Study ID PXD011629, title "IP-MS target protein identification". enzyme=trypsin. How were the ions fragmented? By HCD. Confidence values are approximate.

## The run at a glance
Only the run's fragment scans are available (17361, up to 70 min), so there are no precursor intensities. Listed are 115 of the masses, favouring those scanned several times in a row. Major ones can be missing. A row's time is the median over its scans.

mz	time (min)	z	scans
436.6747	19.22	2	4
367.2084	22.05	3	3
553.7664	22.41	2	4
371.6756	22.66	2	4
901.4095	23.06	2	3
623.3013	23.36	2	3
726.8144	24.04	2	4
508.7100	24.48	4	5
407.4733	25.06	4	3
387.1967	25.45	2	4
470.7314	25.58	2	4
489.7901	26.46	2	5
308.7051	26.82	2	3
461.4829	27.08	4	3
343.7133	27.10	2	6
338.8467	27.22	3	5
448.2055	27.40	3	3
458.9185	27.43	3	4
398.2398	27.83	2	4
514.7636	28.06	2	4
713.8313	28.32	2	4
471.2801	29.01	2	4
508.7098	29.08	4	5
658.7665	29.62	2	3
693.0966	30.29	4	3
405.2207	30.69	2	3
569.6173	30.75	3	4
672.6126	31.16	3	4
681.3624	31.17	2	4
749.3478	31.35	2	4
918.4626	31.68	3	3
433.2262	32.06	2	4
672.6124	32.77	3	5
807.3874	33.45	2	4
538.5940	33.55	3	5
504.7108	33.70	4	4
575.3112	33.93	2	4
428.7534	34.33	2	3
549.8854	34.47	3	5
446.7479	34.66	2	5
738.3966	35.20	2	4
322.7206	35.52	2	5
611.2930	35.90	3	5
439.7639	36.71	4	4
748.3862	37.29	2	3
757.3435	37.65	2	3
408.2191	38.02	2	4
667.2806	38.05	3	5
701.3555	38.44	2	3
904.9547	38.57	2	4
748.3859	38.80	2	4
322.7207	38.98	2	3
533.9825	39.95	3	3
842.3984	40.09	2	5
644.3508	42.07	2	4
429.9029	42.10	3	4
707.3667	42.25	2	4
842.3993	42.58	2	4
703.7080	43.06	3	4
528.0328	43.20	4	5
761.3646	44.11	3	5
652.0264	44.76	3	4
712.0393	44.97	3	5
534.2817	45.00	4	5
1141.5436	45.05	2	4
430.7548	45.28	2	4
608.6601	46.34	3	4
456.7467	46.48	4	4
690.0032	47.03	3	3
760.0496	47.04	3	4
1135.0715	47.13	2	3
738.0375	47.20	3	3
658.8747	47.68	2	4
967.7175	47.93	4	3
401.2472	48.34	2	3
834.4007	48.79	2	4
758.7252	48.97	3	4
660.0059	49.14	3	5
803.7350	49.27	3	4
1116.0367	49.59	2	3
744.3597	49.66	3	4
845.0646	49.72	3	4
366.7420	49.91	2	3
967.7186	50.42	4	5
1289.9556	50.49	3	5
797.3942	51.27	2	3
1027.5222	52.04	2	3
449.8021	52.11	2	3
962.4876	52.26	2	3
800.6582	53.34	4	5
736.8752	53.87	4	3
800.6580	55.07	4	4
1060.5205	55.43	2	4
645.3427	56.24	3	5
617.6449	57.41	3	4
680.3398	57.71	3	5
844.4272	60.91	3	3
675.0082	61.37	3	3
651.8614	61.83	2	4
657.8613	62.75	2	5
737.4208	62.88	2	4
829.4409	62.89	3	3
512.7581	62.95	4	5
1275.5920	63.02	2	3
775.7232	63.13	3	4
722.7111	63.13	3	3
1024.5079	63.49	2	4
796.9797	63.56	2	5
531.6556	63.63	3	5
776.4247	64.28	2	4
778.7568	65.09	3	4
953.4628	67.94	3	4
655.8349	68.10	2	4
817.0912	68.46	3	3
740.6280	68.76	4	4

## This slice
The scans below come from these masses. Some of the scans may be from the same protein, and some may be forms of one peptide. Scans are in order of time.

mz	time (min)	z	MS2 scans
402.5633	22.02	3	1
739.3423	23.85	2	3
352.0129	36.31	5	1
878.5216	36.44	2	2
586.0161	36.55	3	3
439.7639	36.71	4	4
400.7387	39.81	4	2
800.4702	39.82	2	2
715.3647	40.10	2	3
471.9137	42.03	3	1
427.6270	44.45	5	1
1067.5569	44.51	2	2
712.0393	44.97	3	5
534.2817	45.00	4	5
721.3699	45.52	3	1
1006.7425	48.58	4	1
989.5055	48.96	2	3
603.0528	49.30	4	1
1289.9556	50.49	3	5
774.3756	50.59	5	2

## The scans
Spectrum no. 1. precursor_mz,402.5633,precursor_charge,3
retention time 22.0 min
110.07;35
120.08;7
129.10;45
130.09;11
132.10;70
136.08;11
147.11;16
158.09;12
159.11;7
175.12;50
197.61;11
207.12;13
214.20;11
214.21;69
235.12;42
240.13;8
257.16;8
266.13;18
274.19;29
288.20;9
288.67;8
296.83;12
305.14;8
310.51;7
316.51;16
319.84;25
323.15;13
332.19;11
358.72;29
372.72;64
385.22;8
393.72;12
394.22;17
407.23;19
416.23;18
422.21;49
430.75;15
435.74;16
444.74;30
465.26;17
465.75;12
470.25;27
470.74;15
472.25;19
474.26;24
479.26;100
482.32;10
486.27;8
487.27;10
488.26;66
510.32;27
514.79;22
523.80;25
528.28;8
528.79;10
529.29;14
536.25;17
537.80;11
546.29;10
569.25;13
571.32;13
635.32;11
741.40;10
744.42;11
Possible identities:
- RKPQPHSGSVL (confidence 0.98)
Fragment annotation:
y1: 132.10
b4: 510.32
b6: 744.42
b6(2+): 372.72
b7(2+): 416.23
b8(2+): 444.74
b9(2+): 488.26
b10(2+): 537.80
b7-H2O(2+): 407.23
b8-H2O(2+): 435.74
b9-H2O(2+): 479.26
b10-H2O(2+): 528.79
b10-NH3(2+): 529.29
a4: 482.32
imm H: 110.07

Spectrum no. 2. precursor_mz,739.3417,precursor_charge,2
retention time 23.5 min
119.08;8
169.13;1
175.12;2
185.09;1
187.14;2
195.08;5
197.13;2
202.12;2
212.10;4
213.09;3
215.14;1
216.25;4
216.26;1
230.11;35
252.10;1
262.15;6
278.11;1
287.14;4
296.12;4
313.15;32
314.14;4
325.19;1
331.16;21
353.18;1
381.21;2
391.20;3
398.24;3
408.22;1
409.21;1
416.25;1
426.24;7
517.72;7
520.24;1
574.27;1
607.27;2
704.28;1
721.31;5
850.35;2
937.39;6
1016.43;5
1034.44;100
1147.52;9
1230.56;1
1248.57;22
Possible identities:
- TQTLPSENSEESR (confidence 0.99)
Fragment annotation:
y1: 175.12
y2: 262.15
y3: 391.20
y4: 520.24
y5: 607.27
y6: 721.31
y7: 850.35
y8: 937.39
y9: 1034.44
y9(2+): 517.72
y10: 1147.52
y10(2+): 574.27
y11: 1248.57
b2: 230.11
b3: 331.16
y6-NH3: 704.28
y9-H2O: 1016.43
y11-H2O: 1230.56
b2-H2O: 212.10
b2-NH3: 213.09
b3-H2O: 313.15
b3-NH3: 314.14
b4-H2O: 426.24
a2: 202.12
int(PS): 185.09
int(TL-CO): 187.14
int(TL-H2O): 197.13
int(TL): 215.14

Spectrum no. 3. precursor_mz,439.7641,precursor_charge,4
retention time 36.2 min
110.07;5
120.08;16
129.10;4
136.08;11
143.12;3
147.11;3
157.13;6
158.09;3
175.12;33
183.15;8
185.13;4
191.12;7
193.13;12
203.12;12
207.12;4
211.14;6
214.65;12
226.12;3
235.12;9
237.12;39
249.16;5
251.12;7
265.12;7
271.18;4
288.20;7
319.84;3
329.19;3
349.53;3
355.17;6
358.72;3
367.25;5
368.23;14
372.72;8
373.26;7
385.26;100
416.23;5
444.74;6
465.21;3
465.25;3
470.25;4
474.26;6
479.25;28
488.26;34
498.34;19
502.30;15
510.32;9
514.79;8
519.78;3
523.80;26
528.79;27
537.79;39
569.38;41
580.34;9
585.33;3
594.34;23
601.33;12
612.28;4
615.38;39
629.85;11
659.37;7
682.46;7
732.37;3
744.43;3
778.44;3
Compared with scan 1, the neutral mass is about 550.36 Da heavier. Recurring here: scan 1's b4, b6, b6(2+), b7(2+), b8(2+), b9(2+) and b10(2+). Moved by the same mass: scan 1's y1 to 682.46 (y6 here).
Possible identities:
- RKPQPHSGSVLALPLR (confidence 0.99)
Fragment annotation:
y1: 175.12
y2: 288.20
y3: 385.26
y3(2+): 193.13
y4: 498.34
y5: 569.38
y6: 682.46
b4: 510.32
b6: 744.43
b6(2+): 372.72
b7(2+): 416.23
b8(2+): 444.74
b9(2+): 488.26
b10(2+): 537.79
b11(2+): 594.34
b12(2+): 629.85
y1-NH3: 158.09
y2-NH3: 271.18
y3-H2O: 367.25
y3-NH3: 368.23
b9-H2O(2+): 479.25
b10-H2O(2+): 528.79
b11-H2O(2+): 585.33
int(LA-CO): 157.13
int(LP-CO): 183.15
int(LA): 185.13
int(PH-CO): 207.12
int(LP): 211.14
int(PQ): 226.12
int(PH): 235.12
imm H: 110.07

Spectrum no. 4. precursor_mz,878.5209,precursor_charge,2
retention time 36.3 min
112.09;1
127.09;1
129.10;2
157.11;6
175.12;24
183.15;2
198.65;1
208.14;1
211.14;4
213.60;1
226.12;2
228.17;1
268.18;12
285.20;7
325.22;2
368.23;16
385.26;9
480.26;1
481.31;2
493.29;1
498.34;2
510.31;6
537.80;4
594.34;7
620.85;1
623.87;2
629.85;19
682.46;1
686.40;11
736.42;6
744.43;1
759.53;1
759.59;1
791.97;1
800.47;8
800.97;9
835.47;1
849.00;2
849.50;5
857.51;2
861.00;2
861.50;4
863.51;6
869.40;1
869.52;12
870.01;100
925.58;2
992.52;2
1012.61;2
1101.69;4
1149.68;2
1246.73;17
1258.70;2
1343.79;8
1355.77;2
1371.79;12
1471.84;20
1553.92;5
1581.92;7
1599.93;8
Same neutral mass as scan 3, in a different charge state and at about the same time. Shared peaks include that scan's b6, b10(2+), b11(2+), b12(2+), y1, y3, y4 and y6.
Possible identities:
- RKPQPHSGSVLALPLR (confidence 0.99)
Fragment annotation:
y1: 175.12
y3: 385.26
y4: 498.34
y6: 682.46
y9: 925.58
y10: 1012.61
y11: 1149.68
y12: 1246.73
y12(2+): 623.87
y14: 1471.84
y14(2+): 736.42
y15: 1599.93
y15(2+): 800.47
b2: 285.20
b4: 510.31
b6: 744.43
b10(2+): 537.80
b11(2+): 594.34
b12: 1258.70
b12(2+): 629.85
b13: 1371.79
b13(2+): 686.40
b15: 1581.92
y1-H2O: 157.11
y3-NH3: 368.23
y4-NH3: 481.31
y15-NH3(2+): 791.97
b2-NH3: 268.18
b4-NH3: 493.29
b12-H2O(2+): 620.85
a13: 1343.79
a15: 1553.92
prec-H2O(2+): 869.52
prec-NH3(2+): 870.01
int(LP-CO): 183.15
int(LP): 211.14
int(PQ): 226.12
imm R-NH3: 112.09
y15(2+)+i: 800.97

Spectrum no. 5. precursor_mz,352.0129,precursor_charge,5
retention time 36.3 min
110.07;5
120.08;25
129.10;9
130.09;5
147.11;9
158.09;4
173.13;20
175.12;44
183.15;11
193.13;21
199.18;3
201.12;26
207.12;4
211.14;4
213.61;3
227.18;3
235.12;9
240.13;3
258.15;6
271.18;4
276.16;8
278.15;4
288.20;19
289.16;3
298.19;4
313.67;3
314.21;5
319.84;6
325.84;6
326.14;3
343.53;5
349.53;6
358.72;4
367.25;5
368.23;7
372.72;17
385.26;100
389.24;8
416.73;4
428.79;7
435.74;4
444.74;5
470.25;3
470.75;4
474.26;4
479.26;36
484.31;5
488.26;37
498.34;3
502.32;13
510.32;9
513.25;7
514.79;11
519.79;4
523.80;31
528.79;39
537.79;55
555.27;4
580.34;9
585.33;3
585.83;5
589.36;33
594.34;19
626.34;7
The same neutral mass as scan 3, in a different charge state and at about the same time. Recurring here: scan 3's b9(2+), b10(2+), b11(2+), y1, y2, y3, y3(2+) and y4.
Possible identities:
- RKPQPHSGSVLALPLR (confidence 0.99)
Fragment annotation:
y1: 175.12
y2: 288.20
y3: 385.26
y3(2+): 193.13
y4: 498.34
b4: 510.32
b6(2+): 372.72
b8(2+): 444.74
b9(2+): 488.26
b9(3+): 325.84
b10(2+): 537.79
b11(2+): 594.34
y1-NH3: 158.09
y2-NH3: 271.18
y3-H2O: 367.25
y3-NH3: 368.23
b5-H2O: 589.36
b8-H2O(2+): 435.74
b9-H2O(2+): 479.26
b10-H2O(2+): 528.79
b11-H2O(2+): 585.33
int(LP-CO): 183.15
int(PH-CO): 207.12
int(LP): 211.14
int(PH): 235.12
imm H: 110.07
b11-H2O(2+)+i: 585.83

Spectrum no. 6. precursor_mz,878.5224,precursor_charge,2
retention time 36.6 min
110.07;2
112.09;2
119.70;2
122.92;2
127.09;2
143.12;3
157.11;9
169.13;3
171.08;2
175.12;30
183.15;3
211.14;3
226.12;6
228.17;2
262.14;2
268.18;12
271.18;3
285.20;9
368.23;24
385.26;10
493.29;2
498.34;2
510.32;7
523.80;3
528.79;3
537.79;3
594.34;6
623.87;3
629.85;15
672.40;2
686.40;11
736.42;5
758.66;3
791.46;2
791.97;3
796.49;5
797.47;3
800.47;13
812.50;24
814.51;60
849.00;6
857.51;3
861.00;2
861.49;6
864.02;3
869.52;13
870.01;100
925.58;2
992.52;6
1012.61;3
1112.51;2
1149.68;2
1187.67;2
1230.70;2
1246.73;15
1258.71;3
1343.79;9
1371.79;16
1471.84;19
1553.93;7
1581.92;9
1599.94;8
Same neutral mass as scan 5, in a different charge state and at about the same time. The peaks in common include scan 5's b4, b10(2+), b11(2+), y1, y3 and y4.
Possible identities:
- RKPQPHSGSVLALPLR (confidence 0.99)
Fragment annotation:
y1: 175.12
y3: 385.26
y4: 498.34
y9: 925.58
y10: 1012.61
y11: 1149.68
y12: 1246.73
y12(2+): 623.87
y14: 1471.84
y14(2+): 736.42
y15: 1599.94
y15(2+): 800.47
b2: 285.20
b4: 510.32
b10(2+): 537.79
b11: 1187.67
b11(2+): 594.34
b12: 1258.71
b12(2+): 629.85
b13: 1371.79
b13(2+): 686.40
b15: 1581.92
b15(2+): 791.46
y1-H2O: 157.11
y2-NH3: 271.18
y3-NH3: 368.23
y15-NH3(2+): 791.97
b2-NH3: 268.18
b4-NH3: 493.29
b10-H2O(2+): 528.79
a12: 1230.70
a13: 1343.79
a15: 1553.93
prec-H2O(2+): 869.52
prec-NH3(2+): 870.01
int(LP-CO): 183.15
int(LP): 211.14
int(PQ): 226.12
imm H: 110.07
imm R-NH3: 112.09

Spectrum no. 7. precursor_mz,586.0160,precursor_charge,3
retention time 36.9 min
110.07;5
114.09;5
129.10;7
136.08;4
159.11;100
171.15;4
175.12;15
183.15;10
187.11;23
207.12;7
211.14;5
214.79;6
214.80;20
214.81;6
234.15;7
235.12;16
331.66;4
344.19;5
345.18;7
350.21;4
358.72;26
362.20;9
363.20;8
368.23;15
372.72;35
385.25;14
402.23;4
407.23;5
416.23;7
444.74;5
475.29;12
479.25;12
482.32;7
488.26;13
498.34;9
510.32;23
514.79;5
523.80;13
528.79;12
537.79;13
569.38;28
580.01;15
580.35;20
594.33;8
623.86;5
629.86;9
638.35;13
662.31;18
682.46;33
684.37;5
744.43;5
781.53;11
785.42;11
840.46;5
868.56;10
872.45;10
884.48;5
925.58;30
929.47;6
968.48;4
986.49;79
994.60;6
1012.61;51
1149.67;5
The same neutral mass as scan 4, at another charge. The peaks in common include scan 4's y1, y3, y4, y6, y9, y10, y11 and y12(2+).
Possible identities:
- RKPQPHSGSVLALPLR (confidence 0.99)
Fragment annotation:
y1: 175.12
y3: 385.25
y4: 498.34
y5: 569.38
y6: 682.46
y7: 781.53
y8: 868.56
y9: 925.58
y10: 1012.61
y11: 1149.67
y12(2+): 623.86
b4: 510.32
b6: 744.43
b6(2+): 372.72
b7(2+): 416.23
b8(2+): 444.74
b9(2+): 488.26
b10(2+): 537.79
b11(2+): 594.33
b12(2+): 629.86
y3-NH3: 368.23
y10-H2O: 994.60
b7-H2O(2+): 407.23
b9-H2O(2+): 479.25
b10-H2O(2+): 528.79
a4: 482.32
prec-H2O(3+): 580.01
prec-NH3(3+): 580.35
int(SV-CO): 159.11
int(LP-CO): 183.15
int(SV): 187.11
int(PH-CO): 207.12
int(LP): 211.14
int(PH): 235.12
imm H: 110.07

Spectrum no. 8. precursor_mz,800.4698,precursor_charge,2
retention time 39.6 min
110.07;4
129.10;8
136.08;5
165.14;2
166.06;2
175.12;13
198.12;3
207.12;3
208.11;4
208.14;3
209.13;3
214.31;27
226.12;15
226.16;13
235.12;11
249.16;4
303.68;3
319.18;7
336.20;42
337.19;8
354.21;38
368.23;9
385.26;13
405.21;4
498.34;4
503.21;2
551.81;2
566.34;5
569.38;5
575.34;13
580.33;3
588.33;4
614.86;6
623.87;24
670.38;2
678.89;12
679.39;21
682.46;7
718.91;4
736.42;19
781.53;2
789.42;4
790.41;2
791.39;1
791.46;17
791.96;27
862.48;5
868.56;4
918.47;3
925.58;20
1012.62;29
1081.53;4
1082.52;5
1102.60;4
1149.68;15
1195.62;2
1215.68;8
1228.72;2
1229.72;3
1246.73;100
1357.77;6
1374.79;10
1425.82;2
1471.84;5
Against scan 7, the neutral mass is about 156.10 Da lighter. Recurring here: scan 7's y5, y6, y7, y8, y9, y10, y11 and y12(2+). Shifted by that mass, divided by the ion's charge: that scan's b4 to 354.21 (b3 here), b6 to 588.33 (b5 here), b12(2+) to 551.81 (b11(2+) here).
Possible identities:
- KPQPHSGSVLALPLR (confidence 0.99)
Fragment annotation:
y1: 175.12
y3: 385.26
y4: 498.34
y5: 569.38
y6: 682.46
y7: 781.53
y8: 868.56
y9: 925.58
y10: 1012.62
y11: 1149.68
y11(2+): 575.34
y12: 1246.73
y12(2+): 623.87
y13: 1374.79
y14: 1471.84
y14(2+): 736.42
b2: 226.16
b3: 354.21
b5: 588.33
b9: 918.47
b11: 1102.60
b11(2+): 551.81
b12: 1215.68
b14: 1425.82
y3-NH3: 368.23
y11-H2O(2+): 566.34
y12-H2O: 1228.72
y12-H2O(2+): 614.86
y13-NH3: 1357.77
y13-H2O(2+): 678.89
y13-NH3(2+): 679.39
b2-H2O: 208.14
b2-NH3: 209.13
b3-H2O: 336.20
b3-NH3: 337.19
prec-H2O(2+): 791.46
prec-NH3(2+): 791.96
int(PQ-CO): 198.12
int(PH-CO): 207.12
int(PQ): 226.12
int(PH): 235.12
imm H: 110.07

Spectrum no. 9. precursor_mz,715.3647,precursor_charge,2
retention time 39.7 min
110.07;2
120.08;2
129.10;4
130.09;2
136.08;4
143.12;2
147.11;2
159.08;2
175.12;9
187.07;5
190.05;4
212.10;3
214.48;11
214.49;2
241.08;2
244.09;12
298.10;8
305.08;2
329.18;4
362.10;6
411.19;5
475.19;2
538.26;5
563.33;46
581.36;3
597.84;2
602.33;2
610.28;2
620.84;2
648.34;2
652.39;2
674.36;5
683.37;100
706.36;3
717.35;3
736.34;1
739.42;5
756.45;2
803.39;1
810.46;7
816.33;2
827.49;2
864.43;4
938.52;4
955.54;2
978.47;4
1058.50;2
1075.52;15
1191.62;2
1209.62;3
Possible identities:
- (+42.01)-M(+15.99)DGLQASAGPLRR (confidence 0.99)
Fragment annotation:
y1: 175.12
y7: 756.45
y8: 827.49
y9: 955.54
y11(2+): 563.33
y12(2+): 620.84
b1: 190.05
b2: 305.08
b3: 362.10
b4: 475.19
y5-NH3: 581.36
y6-NH3: 652.39
y7-NH3: 739.42
y8-NH3: 810.46
y9-NH3: 938.52
b2-CH4SO: 241.08
b3-CH4SO: 298.10
b4-CH4SO: 411.19
b6-CH4SO: 610.28
b12-CH4SO: 1191.62
prec-CH4SO(2+): 683.37
prec-H2O(2+): 706.36

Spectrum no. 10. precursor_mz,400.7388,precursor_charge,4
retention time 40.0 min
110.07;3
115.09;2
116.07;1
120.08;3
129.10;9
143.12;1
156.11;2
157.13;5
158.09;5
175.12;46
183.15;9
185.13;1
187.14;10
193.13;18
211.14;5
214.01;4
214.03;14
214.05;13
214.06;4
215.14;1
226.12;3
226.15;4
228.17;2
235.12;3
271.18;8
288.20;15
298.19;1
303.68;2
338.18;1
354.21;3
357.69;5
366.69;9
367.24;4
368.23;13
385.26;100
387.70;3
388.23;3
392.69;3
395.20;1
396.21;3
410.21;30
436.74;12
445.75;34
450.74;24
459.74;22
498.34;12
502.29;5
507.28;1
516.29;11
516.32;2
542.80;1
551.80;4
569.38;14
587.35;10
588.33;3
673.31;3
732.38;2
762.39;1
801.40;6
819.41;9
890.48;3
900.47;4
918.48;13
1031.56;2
Same neutral mass as scan 8, in a different charge state and at about the same time. The peaks in common include that scan's b3, b5, b9, b11(2+), y1, y3, y4 and y5.
Possible identities:
- KPQPHSGSVLALPLR (confidence 0.99)
Fragment annotation:
y1: 175.12
y2: 288.20
y3: 385.26
y3(2+): 193.13
y4: 498.34
y5: 569.38
b2: 226.15
b3: 354.21
b5: 588.33
b6(2+): 338.18
b7: 732.38
b7(2+): 366.69
b8: 819.41
b8(2+): 410.21
b9: 918.48
b9(2+): 459.74
b10: 1031.56
b10(2+): 516.29
b11(2+): 551.80
y1-NH3: 158.09
y2-NH3: 271.18
y3-H2O: 367.24
y3-NH3: 368.23
b7-H2O(2+): 357.69
b8-H2O: 801.40
b9-H2O: 900.47
b9-H2O(2+): 450.74
b10-H2O(2+): 507.28
b11-H2O(2+): 542.80
a9: 890.48
int(LA-CO): 157.13
int(LP-CO): 183.15
int(LA): 185.13
int(LP): 211.14
int(PQ): 226.12
int(PH): 235.12
imm H: 110.07

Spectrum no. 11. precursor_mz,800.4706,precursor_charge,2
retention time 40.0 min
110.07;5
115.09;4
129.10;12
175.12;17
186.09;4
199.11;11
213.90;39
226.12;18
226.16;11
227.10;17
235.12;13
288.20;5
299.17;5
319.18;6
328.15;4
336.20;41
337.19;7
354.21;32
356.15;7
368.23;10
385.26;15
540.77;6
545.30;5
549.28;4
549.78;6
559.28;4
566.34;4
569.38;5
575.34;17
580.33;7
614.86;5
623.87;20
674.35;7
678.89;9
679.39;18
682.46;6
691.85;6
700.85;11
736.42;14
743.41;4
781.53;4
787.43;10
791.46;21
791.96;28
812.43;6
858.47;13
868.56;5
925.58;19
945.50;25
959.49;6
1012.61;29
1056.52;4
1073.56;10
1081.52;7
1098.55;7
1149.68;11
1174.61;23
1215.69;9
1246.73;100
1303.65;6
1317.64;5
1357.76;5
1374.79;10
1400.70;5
The same neutral mass as scan 10, in a different charge state and at about the same time. The peaks in common include scan 10's b2, b3, y1, y2, y3 and y5.
Possible identities:
- KPQPHSGSVLALPLR (confidence 0.99)
Fragment annotation:
y1: 175.12
y2: 288.20
y3: 385.26
y5: 569.38
y6: 682.46
y7: 781.53
y8: 868.56
y9: 925.58
y10: 1012.61
y11: 1149.68
y11(2+): 575.34
y12: 1246.73
y12(2+): 623.87
y13: 1374.79
y14(2+): 736.42
b2: 226.16
b3: 354.21
b12: 1215.69
y3-NH3: 368.23
y11-H2O(2+): 566.34
y12-H2O(2+): 614.86
y13-NH3: 1357.76
y13-H2O(2+): 678.89
y13-NH3(2+): 679.39
b3-H2O: 336.20
b3-NH3: 337.19
prec-H2O(2+): 791.46
prec-NH3(2+): 791.96
int(PQ): 226.12
int(PH): 235.12
imm H: 110.07
Another precursor seems to contribute: LSPETQSAIEQEIR (2+, m/z 800.91): y4 545.30, y5 674.35, y6 787.43, y7 858.47, y8 945.50, b10 1056.52, y9 1073.56, y10 1174.61, y11 1303.65, y12 1400.70

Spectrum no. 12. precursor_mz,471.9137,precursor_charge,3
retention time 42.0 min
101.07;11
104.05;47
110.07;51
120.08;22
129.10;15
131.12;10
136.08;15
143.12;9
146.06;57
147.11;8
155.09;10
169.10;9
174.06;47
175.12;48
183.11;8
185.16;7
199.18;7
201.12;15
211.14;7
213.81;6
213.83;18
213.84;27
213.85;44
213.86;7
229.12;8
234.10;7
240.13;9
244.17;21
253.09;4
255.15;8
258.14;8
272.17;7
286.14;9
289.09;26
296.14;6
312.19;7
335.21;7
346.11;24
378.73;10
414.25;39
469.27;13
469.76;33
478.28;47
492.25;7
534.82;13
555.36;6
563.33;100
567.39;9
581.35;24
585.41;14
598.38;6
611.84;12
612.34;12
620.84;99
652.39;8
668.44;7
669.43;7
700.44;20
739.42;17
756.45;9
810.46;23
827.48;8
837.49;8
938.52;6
Compared with scan 9, this peptide measures about 16.00 Da lighter. Shared peaks include that scan's y1, y7, y8, y11(2+) and y12(2+). Shifted by that mass: scan 9's b1 to 174.06, b2 to 289.09, b3 to 346.11.
Possible identities:
- (+42.01)-MDGLQASAGPLRR (confidence 0.99)
Fragment annotation:
y1: 175.12
y5: 598.38
y6(2+): 335.21
y7: 756.45
y7(2+): 378.73
y8: 827.48
y8(2+): 414.25
y9(2+): 478.28
y10(2+): 534.82
y11(2+): 563.33
y12(2+): 620.84
b1: 174.06
b2: 289.09
b3: 346.11
y5-NH3: 581.35
y6-NH3: 652.39
y7-NH3: 739.42
y8-NH3: 810.46
y9-NH3: 938.52
y9-H2O(2+): 469.27
y9-NH3(2+): 469.76
y12-H2O(2+): 611.84
a1: 146.06
int(PL): 211.14
int(DGL): 286.14
imm Q: 101.07
imm M: 104.05
y12-H2O(2+)+i: 612.34

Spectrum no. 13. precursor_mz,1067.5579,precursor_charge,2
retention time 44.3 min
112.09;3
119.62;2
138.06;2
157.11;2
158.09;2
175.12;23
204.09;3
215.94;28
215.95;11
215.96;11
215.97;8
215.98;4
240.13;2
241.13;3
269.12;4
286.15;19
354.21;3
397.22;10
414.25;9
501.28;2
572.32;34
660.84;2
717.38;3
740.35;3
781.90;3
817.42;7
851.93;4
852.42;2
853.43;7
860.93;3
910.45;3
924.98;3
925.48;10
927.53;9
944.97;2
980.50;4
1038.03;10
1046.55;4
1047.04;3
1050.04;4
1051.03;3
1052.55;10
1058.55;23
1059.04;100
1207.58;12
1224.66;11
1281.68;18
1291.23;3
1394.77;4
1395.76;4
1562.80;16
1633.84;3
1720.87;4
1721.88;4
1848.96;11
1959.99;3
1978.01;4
Possible identities:
- REPYGHLGPAELLEASPAAR (confidence 0.99)
Fragment annotation:
y1: 175.12
y4: 414.25
y5: 501.28
y6: 572.32
y9: 927.53
y12: 1224.66
y13: 1281.68
y14: 1394.77
y18: 1848.96
y18(2+): 924.98
y19: 1978.01
b2: 286.15
b6: 740.35
b7: 853.43
b8: 910.45
b11: 1207.58
b12(2+): 660.84
b13(2+): 717.38
b14: 1562.80
b14(2+): 781.90
b15: 1633.84
b15(2+): 817.42
b16: 1720.87
b16(2+): 860.93
b18(2+): 944.97
b19: 1959.99
b19(2+): 980.50
y1-H2O: 157.11
y1-NH3: 158.09
y4-NH3: 397.22
b2-NH3: 269.12
b16-H2O(2+): 851.93
b16-NH3(2+): 852.42
prec-H2O(2+): 1058.55
prec-NH3(2+): 1059.04
int(PAA): 240.13
imm R-NH3: 112.09
y14+i: 1395.76
b16+i: 1721.88

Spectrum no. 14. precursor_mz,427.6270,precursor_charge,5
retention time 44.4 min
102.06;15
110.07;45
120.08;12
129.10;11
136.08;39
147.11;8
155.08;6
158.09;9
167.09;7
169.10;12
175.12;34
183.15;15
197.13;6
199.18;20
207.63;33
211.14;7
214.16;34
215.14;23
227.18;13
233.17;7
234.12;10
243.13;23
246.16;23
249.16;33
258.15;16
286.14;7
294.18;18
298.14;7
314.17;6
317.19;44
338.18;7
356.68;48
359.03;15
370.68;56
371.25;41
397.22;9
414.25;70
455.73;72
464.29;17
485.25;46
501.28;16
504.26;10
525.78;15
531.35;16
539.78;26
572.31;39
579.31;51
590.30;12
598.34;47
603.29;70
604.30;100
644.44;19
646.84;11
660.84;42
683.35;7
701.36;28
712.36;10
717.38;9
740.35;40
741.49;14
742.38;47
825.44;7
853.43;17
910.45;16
The same neutral mass as scan 13, at another charge and at about the same time. The peaks in common include scan 13's b7, b8, b12(2+), b13(2+), y1, y4, y5 and y6.
Possible identities:
- REPYGHLGPAELLEASPAAR (confidence 0.99)
Fragment annotation:
y1: 175.12
y2: 246.16
y3: 317.19
y4: 414.25
y4(2+): 207.63
y5: 501.28
y6: 572.31
y7: 701.36
b5: 603.29
b6: 740.35
b6(2+): 370.68
b7: 853.43
b8: 910.45
b8(2+): 455.73
b9(2+): 504.26
b10(2+): 539.78
b11(2+): 604.30
b12(2+): 660.84
b13(2+): 717.38
y1-NH3: 158.09
y4-NH3: 397.22
y7-H2O: 683.35
a6: 712.36
a7: 825.44
int(GP): 155.08
int(PA): 169.10
int(LL-CO): 199.18
int(EL-CO): 215.14
int(LL): 227.18
int(EL): 243.13
int(PAE): 298.14
int(AEL): 314.17
imm E: 102.06
imm H: 110.07
imm Y: 136.08

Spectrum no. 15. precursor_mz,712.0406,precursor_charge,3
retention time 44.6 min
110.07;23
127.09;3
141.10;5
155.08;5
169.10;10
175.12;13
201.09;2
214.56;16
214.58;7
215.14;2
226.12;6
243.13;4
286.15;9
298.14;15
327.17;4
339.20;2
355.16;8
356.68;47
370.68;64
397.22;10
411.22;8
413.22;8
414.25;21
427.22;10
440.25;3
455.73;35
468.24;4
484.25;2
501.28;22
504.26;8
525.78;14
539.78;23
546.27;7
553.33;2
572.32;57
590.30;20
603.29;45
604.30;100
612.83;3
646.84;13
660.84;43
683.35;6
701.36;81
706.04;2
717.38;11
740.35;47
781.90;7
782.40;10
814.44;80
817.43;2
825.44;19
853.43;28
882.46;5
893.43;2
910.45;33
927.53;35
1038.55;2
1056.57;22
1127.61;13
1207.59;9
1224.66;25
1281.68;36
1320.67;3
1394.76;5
Same neutral mass as scan 13, at another charge and at about the same time. The peaks in common include scan 13's y1, y4, y5, y6, y9, y12, y13 and y14.
Possible identities:
- REPYGHLGPAELLEASPAAR (confidence 0.99)
Fragment annotation:
y1: 175.12
y4: 414.25
y5: 501.28
y6: 572.32
y7: 701.36
y8: 814.44
y9: 927.53
y10: 1056.57
y11: 1127.61
y12: 1224.66
y12(2+): 612.83
y13: 1281.68
y14: 1394.76
b2: 286.15
b4: 546.27
b5: 603.29
b6: 740.35
b6(2+): 370.68
b7: 853.43
b7(2+): 427.22
b8: 910.45
b8(2+): 455.73
b9(2+): 504.26
b10(2+): 539.78
b11: 1207.59
b11(2+): 604.30
b12: 1320.67
b12(2+): 660.84
b13(2+): 717.38
b14(2+): 781.90
b15(2+): 817.43
y4-NH3: 397.22
y5-NH3: 484.25
y7-H2O: 683.35
y10-H2O: 1038.55
b8-NH3: 893.43
a7: 825.44
a8: 882.46
prec-H2O(3+): 706.04
int(GP-CO): 127.09
int(PA-CO): 141.10
int(GP): 155.08
int(PA): 169.10
int(AE): 201.09
int(EL-CO): 215.14
int(GPA): 226.12
int(EL): 243.13
int(PAE): 298.14
int(ASPA): 327.17
int(LGPA): 339.20
int(GPAE): 355.16
int(PAEL): 411.22
imm H: 110.07
b14(2+)+i: 782.40

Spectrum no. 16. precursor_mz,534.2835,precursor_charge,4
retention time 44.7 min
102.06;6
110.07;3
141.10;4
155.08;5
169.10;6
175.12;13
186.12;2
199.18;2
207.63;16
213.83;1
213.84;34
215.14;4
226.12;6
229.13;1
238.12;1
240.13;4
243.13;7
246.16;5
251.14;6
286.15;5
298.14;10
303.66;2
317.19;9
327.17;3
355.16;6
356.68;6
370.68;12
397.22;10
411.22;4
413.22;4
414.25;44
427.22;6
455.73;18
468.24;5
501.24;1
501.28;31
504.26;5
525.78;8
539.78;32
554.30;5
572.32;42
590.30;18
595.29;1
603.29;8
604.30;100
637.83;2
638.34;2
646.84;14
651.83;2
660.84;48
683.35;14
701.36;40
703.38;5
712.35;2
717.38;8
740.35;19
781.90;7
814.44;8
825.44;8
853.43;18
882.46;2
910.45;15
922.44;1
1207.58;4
Same neutral mass as scan 13, at another charge and at about the same time. Shared peaks include scan 13's b11, b12(2+), b13(2+), b14(2+), y1, y4, y5 and y6.
Possible identities:
- REPYGHLGPAELLEASPAAR (confidence 0.99)
Fragment annotation:
y1: 175.12
y2: 246.16
y3: 317.19
y4: 414.25
y4(2+): 207.63
y5: 501.28
y5(2+): 251.14
y6: 572.32
y7: 701.36
y8: 814.44
b2: 286.15
b5: 603.29
b6: 740.35
b6(2+): 370.68
b7: 853.43
b7(2+): 427.22
b8: 910.45
b8(2+): 455.73
b9(2+): 504.26
b10(2+): 539.78
b11: 1207.58
b11(2+): 604.30
b12(2+): 660.84
b13(2+): 717.38
b14(2+): 781.90
y2-NH3: 229.13
y4-NH3: 397.22
y6-H2O: 554.30
y7-H2O: 683.35
b11-H2O(2+): 595.29
b12-H2O(2+): 651.83
a6: 712.35
a7: 825.44
a8: 882.46
int(PA-CO): 141.10
int(GP): 155.08
int(PA): 169.10
int(EL-CO): 215.14
int(GPA): 226.12
int(PAA): 240.13
int(EL): 243.13
int(PAE): 298.14
int(ASPA): 327.17
int(GPAE): 355.16
int(PAEL): 411.22
imm E: 102.06
imm H: 110.07

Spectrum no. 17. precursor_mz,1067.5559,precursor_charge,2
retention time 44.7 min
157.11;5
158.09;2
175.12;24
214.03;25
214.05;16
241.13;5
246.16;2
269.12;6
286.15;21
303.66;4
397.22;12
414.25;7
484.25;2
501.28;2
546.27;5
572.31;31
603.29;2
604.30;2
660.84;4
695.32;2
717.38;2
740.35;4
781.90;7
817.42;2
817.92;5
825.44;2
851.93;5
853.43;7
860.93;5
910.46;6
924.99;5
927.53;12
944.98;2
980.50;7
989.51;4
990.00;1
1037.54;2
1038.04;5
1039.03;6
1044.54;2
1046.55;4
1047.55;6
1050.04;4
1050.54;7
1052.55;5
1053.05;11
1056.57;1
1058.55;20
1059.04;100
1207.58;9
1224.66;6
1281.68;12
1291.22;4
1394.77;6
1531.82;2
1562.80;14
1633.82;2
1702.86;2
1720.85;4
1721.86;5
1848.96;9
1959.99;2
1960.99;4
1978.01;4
Same neutral mass as scan 14, in a different charge state and at about the same time. Recurring here: that scan's b11(2+), b12(2+), b13(2+), y1, y2, y4, y5 and y6.
Possible identities:
- REPYGHLGPAELLEASPAAR (confidence 0.99)
Fragment annotation:
y1: 175.12
y2: 246.16
y4: 414.25
y5: 501.28
y6: 572.31
y9: 927.53
y10: 1056.57
y12: 1224.66
y13: 1281.68
y14: 1394.77
y15: 1531.82
y18: 1848.96
y18(2+): 924.99
y19: 1978.01
y19(2+): 989.51
b2: 286.15
b4: 546.27
b5: 603.29
b6: 740.35
b7: 853.43
b8: 910.46
b11: 1207.58
b11(2+): 604.30
b12(2+): 660.84
b13(2+): 717.38
b14: 1562.80
b14(2+): 781.90
b15: 1633.82
b15(2+): 817.42
b16: 1720.85
b16(2+): 860.93
b18(2+): 944.98
b19: 1959.99
b19(2+): 980.50
y1-H2O: 157.11
y1-NH3: 158.09
y4-NH3: 397.22
y5-NH3: 484.25
y19-NH3: 1960.99
b2-NH3: 269.12
b16-H2O: 1702.86
b16-H2O(2+): 851.93
a7: 825.44
prec-H2O(2+): 1058.55
prec-NH3(2+): 1059.04
b15(2+)+i: 817.92
b16+i: 1721.86

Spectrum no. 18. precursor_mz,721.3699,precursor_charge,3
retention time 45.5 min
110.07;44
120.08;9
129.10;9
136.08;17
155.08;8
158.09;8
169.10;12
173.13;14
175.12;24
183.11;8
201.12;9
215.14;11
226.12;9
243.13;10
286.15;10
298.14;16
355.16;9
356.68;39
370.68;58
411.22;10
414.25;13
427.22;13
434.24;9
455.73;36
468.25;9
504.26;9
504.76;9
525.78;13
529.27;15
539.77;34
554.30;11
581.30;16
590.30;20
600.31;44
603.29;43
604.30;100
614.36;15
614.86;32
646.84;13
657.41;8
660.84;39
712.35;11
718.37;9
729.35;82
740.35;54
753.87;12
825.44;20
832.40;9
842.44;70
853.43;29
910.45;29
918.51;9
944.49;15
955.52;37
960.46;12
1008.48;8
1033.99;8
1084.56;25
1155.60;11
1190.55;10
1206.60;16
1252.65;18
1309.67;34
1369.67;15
Against scan 16, the neutral mass is about 27.98 Da heavier. Recurring here: that scan's b8, b8(2+), b9(2+), b10(2+), b11(2+), b12(2+), y1 and y4. Moved by the same mass: scan 16's y5 to 529.27, y6 to 600.31, y7 to 729.35, y8 to 842.44.
Possible identities:
- REPYGHLGPAELLEAS(+27.99)PAAR (confidence 0.90)
Fragment annotation:
y1: 175.12
y4: 414.25
y5: 529.27
y6: 600.31
y7: 729.35
y8: 842.44
y9: 955.52
y10: 1084.56
y11: 1155.60
y12: 1252.65
y13: 1309.67
b2: 286.15
b5: 603.29
b6: 740.35
b6(2+): 370.68
b7: 853.43
b7(2+): 427.22
b8: 910.45
b8(2+): 455.73
b9(2+): 504.26
b10(2+): 539.77
b11(2+): 604.30
b12(2+): 660.84
y1-NH3: 158.09
b11-NH3: 1190.55
a6: 712.35
a7: 825.44
int(GP): 155.08
int(PA): 169.10
int(EL-CO): 215.14
int(GPA): 226.12
int(EL): 243.13
int(PAE): 298.14
int(GPAE): 355.16
int(PAEL): 411.22
imm H: 110.07
imm Y: 136.08
b9(2+)+i: 504.76

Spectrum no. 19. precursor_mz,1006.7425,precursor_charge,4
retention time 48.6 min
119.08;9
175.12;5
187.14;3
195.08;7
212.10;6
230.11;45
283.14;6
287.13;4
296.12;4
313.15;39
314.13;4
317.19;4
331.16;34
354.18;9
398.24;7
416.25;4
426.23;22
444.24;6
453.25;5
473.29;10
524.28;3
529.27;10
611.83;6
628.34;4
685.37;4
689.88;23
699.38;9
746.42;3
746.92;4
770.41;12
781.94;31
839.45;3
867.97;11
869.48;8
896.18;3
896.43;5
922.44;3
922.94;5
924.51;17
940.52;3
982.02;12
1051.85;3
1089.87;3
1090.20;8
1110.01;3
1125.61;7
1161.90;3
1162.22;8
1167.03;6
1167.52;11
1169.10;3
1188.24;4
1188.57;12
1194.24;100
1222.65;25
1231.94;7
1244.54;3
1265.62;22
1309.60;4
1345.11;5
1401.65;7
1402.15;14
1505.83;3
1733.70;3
Relative to scan 2, the neutral mass is about 2546.27 Da heavier. The peaks in common include scan 2's b2, b3 and y1.
Possible identities:
- TQTLPSENSEESRVESTADDLGDALPGGAAVAAVPDAARR (confidence 0.90)
Fragment annotation:
y1: 175.12
y4: 473.29
y6: 685.37
y15(2+): 689.88
y16(2+): 746.42
y17(2+): 781.94
y18(2+): 839.45
y19(2+): 867.97
y20(2+): 924.51
y21(2+): 982.02
y25(2+): 1169.10
y32(3+): 1051.85
y33(3+): 1089.87
y35(3+): 1161.90
y36(3+): 1194.24
y37(3+): 1231.94
y38(3+): 1265.62
b2: 230.11
b3: 331.16
b4: 444.24
b2-H2O: 212.10
b3-H2O: 313.15
b3-NH3: 314.13
b4-H2O: 426.23
a4: 416.25
int(PGGA): 283.14
int(PGGAA): 354.18
int(PGGAAV): 453.25
y16(2+)+i: 746.92
y33(3+)+i: 1090.20
y35(3+)+i: 1162.22

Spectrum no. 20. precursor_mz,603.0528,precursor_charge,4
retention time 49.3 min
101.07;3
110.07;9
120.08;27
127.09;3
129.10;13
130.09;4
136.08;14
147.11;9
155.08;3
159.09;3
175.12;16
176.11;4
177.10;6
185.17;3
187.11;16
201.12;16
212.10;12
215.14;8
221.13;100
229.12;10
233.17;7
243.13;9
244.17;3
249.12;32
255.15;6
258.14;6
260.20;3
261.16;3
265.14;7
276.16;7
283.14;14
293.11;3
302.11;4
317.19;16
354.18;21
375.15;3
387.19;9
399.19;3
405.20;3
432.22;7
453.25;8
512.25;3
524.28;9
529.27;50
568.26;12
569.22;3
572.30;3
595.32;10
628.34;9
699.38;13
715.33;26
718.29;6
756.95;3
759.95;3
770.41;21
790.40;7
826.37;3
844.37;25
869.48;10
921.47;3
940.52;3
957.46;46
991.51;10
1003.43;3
Possible identities:
- VESTADDLGDALPGGAAVAAVPDAAR (confidence 0.90)
Fragment annotation:
y1: 175.12
y3: 317.19
y4: 432.22
y5: 529.27
y5(2+): 265.14
y6: 628.34
y7: 699.38
y8: 770.41
y9: 869.48
y10: 940.52
b2: 229.12
b7: 718.29
b10: 1003.43
y5-NH3: 512.25
b4-H2O: 399.19
a2: 201.12
int(PGG): 212.10
int(PGGA): 283.14
int(PGGAA): 354.18
int(STAD): 375.15
int(PGGAAV): 453.25

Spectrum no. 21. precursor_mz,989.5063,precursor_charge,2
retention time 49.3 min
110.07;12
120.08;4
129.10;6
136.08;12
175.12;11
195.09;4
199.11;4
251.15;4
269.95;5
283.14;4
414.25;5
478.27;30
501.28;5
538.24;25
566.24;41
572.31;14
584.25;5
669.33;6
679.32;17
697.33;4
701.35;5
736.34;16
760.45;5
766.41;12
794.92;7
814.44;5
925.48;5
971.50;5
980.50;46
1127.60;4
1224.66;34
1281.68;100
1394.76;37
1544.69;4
Compared with scan 17, the neutral mass is about 156.10 Da lighter. Recurring here: scan 17's y1, y4, y5, y6, y12, y13 and y14. Shifted by that mass: that scan's b6 to 584.25 (b5 here), b7 to 697.33 (b6 here).
Possible identities:
- EPYGHLGPAELLEASPAAR (confidence 0.99)
Fragment annotation:
y1: 175.12
y4: 414.25
y5: 501.28
y6: 572.31
y7: 701.35
y8: 814.44
y11: 1127.60
y12: 1224.66
y13: 1281.68
y14: 1394.76
y15(2+): 766.41
y16(2+): 794.92
b5: 584.25
b6: 697.33
b5-H2O: 566.24
b6-H2O: 679.32
b7-H2O: 736.34
a2: 199.11
a6: 669.33
prec-H2O(2+): 980.50
int(GH): 195.09
int(HL): 251.15
imm H: 110.07
imm Y: 136.08

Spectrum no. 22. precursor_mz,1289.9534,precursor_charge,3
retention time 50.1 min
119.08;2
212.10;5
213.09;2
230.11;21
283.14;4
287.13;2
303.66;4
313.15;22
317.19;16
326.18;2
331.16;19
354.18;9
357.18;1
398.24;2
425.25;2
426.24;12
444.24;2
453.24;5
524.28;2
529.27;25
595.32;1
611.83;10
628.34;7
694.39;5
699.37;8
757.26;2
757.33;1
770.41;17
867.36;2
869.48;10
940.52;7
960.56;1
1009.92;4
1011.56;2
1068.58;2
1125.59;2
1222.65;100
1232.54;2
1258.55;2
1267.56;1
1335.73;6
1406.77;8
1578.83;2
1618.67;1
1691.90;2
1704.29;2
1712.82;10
Compared with scan 19, this peptide measures about 156.10 Da lighter. Shared peaks include that scan's b2, b3 and b4. Moved by the same mass, divided by the ion's charge: scan 19's y4 to 317.19 (y3 here), y6 to 529.27 (y5 here), y15(2+) to 611.83 (y14(2+) here).
Possible identities:
- TQTLPSENSEESRVESTADDLGDALPGGAAVAAVPDAAR (confidence 0.90)
Fragment annotation:
y3: 317.19
y5: 529.27
y7: 699.37
y8: 770.41
y9: 869.48
y10: 940.52
y11: 1011.56
y12: 1068.58
y13: 1125.59
y14: 1222.65
y14(2+): 611.83
y15: 1335.73
y16: 1406.77
y18: 1578.83
y19: 1691.90
y35(2+): 1712.82
b2: 230.11
b3: 331.16
b4: 444.24
y35-NH3(2+): 1704.29
b2-H2O: 212.10
b2-NH3: 213.09
b3-H2O: 313.15
b4-H2O: 426.24
b24-NH3(2+): 1258.55
int(PGGA): 283.14
int(PGGAA): 354.18
int(LGDA): 357.18
int(PGGAAV): 453.24

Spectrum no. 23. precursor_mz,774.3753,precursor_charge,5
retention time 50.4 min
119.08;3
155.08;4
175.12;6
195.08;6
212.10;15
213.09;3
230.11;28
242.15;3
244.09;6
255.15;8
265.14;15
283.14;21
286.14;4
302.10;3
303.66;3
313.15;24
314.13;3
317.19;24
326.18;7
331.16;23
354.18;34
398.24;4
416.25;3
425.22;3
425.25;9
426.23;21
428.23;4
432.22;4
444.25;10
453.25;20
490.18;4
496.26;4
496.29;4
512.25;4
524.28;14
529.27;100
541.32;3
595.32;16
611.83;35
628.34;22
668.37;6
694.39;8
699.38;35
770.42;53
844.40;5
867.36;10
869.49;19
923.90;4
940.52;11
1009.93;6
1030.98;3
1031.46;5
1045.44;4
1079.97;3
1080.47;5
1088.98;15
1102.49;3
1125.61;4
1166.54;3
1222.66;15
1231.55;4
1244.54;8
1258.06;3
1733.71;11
The same neutral mass as scan 22, in a different charge state and at about the same time. The peaks in common include that scan's y5, y7, y8, y9, y10, y13, y14 and y14(2+).
Possible identities:
- TQTLPSENSEESRVESTADDLGDALPGGAAVAAVPDAAR (confidence 0.99)
Fragment annotation:
y1: 175.12
y3: 317.19
y4: 432.22
y5: 529.27
y5(2+): 265.14
y6: 628.34
y7: 699.38
y8: 770.42
y9: 869.49
y10: 940.52
y13: 1125.61
y14: 1222.66
y14(2+): 611.83
y15(2+): 668.37
b2: 230.11
b3: 331.16
b4: 444.25
b15(2+): 844.40
b19(2+): 1031.46
b20(2+): 1088.98
b23(2+): 1231.55
y5-NH3: 512.25
b2-H2O: 212.10
b2-NH3: 213.09
b3-H2O: 313.15
b3-NH3: 314.13
b4-H2O: 426.23
b20-H2O(2+): 1079.97
b20-NH3(2+): 1080.47
b24-H2O(2+): 1258.06
a4: 416.25
int(PG): 155.08
int(AAV): 242.15
int(EN): 244.09
int(PGGA): 283.14
int(DLG): 286.14
int(ADD): 302.10
int(PGGAA): 354.18
int(PGGAAV): 453.25

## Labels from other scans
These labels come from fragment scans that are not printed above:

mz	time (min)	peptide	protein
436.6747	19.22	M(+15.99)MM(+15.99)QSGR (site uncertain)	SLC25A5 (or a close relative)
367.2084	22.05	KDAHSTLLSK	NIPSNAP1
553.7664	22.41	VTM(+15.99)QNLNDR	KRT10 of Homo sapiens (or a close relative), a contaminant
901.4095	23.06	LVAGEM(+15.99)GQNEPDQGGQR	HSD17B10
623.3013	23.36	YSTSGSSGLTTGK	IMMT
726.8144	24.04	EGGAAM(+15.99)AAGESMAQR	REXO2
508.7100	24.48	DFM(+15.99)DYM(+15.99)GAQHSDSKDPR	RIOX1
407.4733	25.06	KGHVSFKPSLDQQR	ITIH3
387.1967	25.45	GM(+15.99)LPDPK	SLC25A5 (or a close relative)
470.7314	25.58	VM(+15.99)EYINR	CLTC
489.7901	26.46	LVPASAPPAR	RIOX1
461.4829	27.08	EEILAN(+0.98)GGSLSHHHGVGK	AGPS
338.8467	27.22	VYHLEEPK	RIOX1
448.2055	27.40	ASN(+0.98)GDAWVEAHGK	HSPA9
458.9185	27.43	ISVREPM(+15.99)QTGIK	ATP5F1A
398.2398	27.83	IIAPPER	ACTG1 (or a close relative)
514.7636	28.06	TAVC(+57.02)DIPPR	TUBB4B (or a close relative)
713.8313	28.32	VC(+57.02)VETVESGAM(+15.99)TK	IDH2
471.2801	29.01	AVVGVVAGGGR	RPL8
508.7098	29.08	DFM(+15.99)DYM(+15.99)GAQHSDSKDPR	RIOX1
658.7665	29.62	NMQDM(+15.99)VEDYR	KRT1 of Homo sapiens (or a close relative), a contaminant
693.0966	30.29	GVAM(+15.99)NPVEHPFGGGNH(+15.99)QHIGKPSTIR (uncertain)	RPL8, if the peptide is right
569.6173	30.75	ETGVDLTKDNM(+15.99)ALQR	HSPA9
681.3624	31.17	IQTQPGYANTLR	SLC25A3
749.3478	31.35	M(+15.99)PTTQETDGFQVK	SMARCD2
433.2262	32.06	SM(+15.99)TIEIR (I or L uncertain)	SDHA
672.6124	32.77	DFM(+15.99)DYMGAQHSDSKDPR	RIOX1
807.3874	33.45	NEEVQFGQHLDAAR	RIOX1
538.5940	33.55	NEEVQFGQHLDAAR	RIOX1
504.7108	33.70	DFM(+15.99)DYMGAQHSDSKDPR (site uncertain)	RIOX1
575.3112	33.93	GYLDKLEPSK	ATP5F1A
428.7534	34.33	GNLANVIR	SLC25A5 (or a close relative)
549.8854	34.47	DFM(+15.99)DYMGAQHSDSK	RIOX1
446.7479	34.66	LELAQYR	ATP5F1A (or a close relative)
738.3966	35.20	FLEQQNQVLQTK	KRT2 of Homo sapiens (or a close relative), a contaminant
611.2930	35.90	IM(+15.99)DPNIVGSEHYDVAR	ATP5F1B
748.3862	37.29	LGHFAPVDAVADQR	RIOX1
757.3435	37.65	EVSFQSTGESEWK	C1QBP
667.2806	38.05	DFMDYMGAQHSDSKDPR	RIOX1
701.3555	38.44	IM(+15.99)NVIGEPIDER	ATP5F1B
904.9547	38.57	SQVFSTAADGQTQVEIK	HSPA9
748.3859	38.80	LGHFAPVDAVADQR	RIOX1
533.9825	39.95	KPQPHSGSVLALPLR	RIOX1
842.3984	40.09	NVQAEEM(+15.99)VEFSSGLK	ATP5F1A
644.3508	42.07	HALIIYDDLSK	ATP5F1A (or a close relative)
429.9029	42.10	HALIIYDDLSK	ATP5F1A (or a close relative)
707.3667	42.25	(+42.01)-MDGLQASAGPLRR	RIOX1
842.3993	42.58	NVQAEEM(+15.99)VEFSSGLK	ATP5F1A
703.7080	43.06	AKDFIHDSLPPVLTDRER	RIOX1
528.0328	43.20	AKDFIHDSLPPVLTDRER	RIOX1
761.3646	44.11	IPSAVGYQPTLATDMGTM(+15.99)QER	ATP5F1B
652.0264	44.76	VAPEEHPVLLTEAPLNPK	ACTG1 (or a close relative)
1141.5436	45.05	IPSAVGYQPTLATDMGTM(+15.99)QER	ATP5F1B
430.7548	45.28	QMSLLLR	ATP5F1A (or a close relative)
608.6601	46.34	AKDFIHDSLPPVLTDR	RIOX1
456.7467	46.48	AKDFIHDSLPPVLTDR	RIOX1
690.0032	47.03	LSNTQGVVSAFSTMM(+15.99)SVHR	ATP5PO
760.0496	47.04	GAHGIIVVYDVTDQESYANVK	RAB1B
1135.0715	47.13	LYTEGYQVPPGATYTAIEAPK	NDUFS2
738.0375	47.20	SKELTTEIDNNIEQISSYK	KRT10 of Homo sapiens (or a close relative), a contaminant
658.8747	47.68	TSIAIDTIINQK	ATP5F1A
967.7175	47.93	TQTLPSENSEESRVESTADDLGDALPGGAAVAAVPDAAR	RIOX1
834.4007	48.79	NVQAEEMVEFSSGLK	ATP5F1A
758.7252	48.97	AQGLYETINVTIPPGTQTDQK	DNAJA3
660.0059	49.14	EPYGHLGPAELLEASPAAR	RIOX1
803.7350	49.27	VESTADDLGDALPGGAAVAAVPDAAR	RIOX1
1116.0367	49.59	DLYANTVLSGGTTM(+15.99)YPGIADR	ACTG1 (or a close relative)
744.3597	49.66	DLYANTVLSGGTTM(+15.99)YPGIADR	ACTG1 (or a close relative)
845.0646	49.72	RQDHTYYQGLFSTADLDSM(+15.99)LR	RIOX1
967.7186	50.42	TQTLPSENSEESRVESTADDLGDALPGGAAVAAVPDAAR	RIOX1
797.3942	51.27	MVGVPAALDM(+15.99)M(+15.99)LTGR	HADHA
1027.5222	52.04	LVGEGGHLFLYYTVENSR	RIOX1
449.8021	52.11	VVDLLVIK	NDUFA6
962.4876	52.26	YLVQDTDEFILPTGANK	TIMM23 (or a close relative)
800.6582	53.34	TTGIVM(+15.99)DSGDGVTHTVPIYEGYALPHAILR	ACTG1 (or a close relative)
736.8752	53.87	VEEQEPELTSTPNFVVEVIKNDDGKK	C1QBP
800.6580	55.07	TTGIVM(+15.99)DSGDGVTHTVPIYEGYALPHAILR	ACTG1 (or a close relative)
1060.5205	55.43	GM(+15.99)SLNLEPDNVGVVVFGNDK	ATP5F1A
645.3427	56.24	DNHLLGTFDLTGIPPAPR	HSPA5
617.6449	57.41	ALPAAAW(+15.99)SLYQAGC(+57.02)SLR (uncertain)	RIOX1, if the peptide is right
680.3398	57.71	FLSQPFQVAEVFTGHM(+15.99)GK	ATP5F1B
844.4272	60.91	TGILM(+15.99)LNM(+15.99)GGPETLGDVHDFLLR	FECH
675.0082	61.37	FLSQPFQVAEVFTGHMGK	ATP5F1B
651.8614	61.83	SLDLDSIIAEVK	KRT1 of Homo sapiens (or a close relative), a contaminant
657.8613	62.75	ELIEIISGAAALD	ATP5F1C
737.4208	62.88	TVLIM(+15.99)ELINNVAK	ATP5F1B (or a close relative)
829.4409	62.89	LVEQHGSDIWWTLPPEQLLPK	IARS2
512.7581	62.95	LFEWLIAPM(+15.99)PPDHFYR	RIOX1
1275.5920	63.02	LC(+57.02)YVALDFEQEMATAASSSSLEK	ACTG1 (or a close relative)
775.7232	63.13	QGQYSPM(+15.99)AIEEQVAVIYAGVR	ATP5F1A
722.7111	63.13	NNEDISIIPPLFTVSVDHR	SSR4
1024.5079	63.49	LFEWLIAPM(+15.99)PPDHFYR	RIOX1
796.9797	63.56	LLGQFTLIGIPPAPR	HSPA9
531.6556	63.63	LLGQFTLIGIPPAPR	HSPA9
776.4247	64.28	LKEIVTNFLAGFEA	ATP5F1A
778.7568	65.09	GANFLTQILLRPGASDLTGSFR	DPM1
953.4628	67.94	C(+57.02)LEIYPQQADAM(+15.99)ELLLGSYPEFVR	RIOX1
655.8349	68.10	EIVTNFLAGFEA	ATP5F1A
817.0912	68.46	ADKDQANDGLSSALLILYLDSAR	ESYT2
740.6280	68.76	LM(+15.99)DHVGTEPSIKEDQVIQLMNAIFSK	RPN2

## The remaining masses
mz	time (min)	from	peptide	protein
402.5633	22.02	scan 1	RKPQPHSGSVL	RIOX1
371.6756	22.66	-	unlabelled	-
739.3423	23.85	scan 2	TQTLPSENSEESR	RIOX1
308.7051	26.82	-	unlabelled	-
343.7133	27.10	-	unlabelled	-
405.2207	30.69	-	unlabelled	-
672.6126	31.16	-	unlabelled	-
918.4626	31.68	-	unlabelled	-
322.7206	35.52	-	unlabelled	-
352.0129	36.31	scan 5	RKPQPHSGSVLALPLR	RIOX1
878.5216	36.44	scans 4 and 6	RKPQPHSGSVLALPLR	RIOX1
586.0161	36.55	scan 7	RKPQPHSGSVLALPLR	RIOX1
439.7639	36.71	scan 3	RKPQPHSGSVLALPLR	RIOX1
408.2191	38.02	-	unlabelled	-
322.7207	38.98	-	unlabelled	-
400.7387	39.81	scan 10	KPQPHSGSVLALPLR	RIOX1
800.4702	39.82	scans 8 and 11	KPQPHSGSVLALPLR	RIOX1
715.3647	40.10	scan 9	(+42.01)-M(+15.99)DGLQASAGPLRR	RIOX1
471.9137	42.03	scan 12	(+42.01)-MDGLQASAGPLRR	RIOX1
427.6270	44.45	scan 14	REPYGHLGPAELLEASPAAR	RIOX1
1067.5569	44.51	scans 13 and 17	REPYGHLGPAELLEASPAAR	RIOX1
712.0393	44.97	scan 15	REPYGHLGPAELLEASPAAR	RIOX1
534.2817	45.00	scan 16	REPYGHLGPAELLEASPAAR	RIOX1
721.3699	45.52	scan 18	REPYGHLGPAELLEAS(+27.99)PAAR	RIOX1
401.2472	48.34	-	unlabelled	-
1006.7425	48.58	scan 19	TQTLPSENSEESRVESTADDLGDALPGGAAVAAVPDAARR	RIOX1
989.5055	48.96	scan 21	EPYGHLGPAELLEASPAAR	RIOX1
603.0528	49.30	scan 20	VESTADDLGDALPGGAAVAAVPDAAR	RIOX1
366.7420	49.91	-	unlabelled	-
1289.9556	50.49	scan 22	TQTLPSENSEESRVESTADDLGDALPGGAAVAAVPDAAR	RIOX1
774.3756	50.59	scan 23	TQTLPSENSEESRVESTADDLGDALPGGAAVAAVPDAAR	RIOX1

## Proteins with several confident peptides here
- Scans 1, 2, 3, 4, 5, 6, 7, 8, 9, 10, 11, 12, 13, 14, 15, 16, 17, 18, 19, 20, 21, 22 and 23: 10 peptides of Ribosomal oxygenase 1 (RIOX1, Q9H6W3, Homo sapiens). These scans cover residues 1-13, 20-35 and 55-113 of its 641 residues.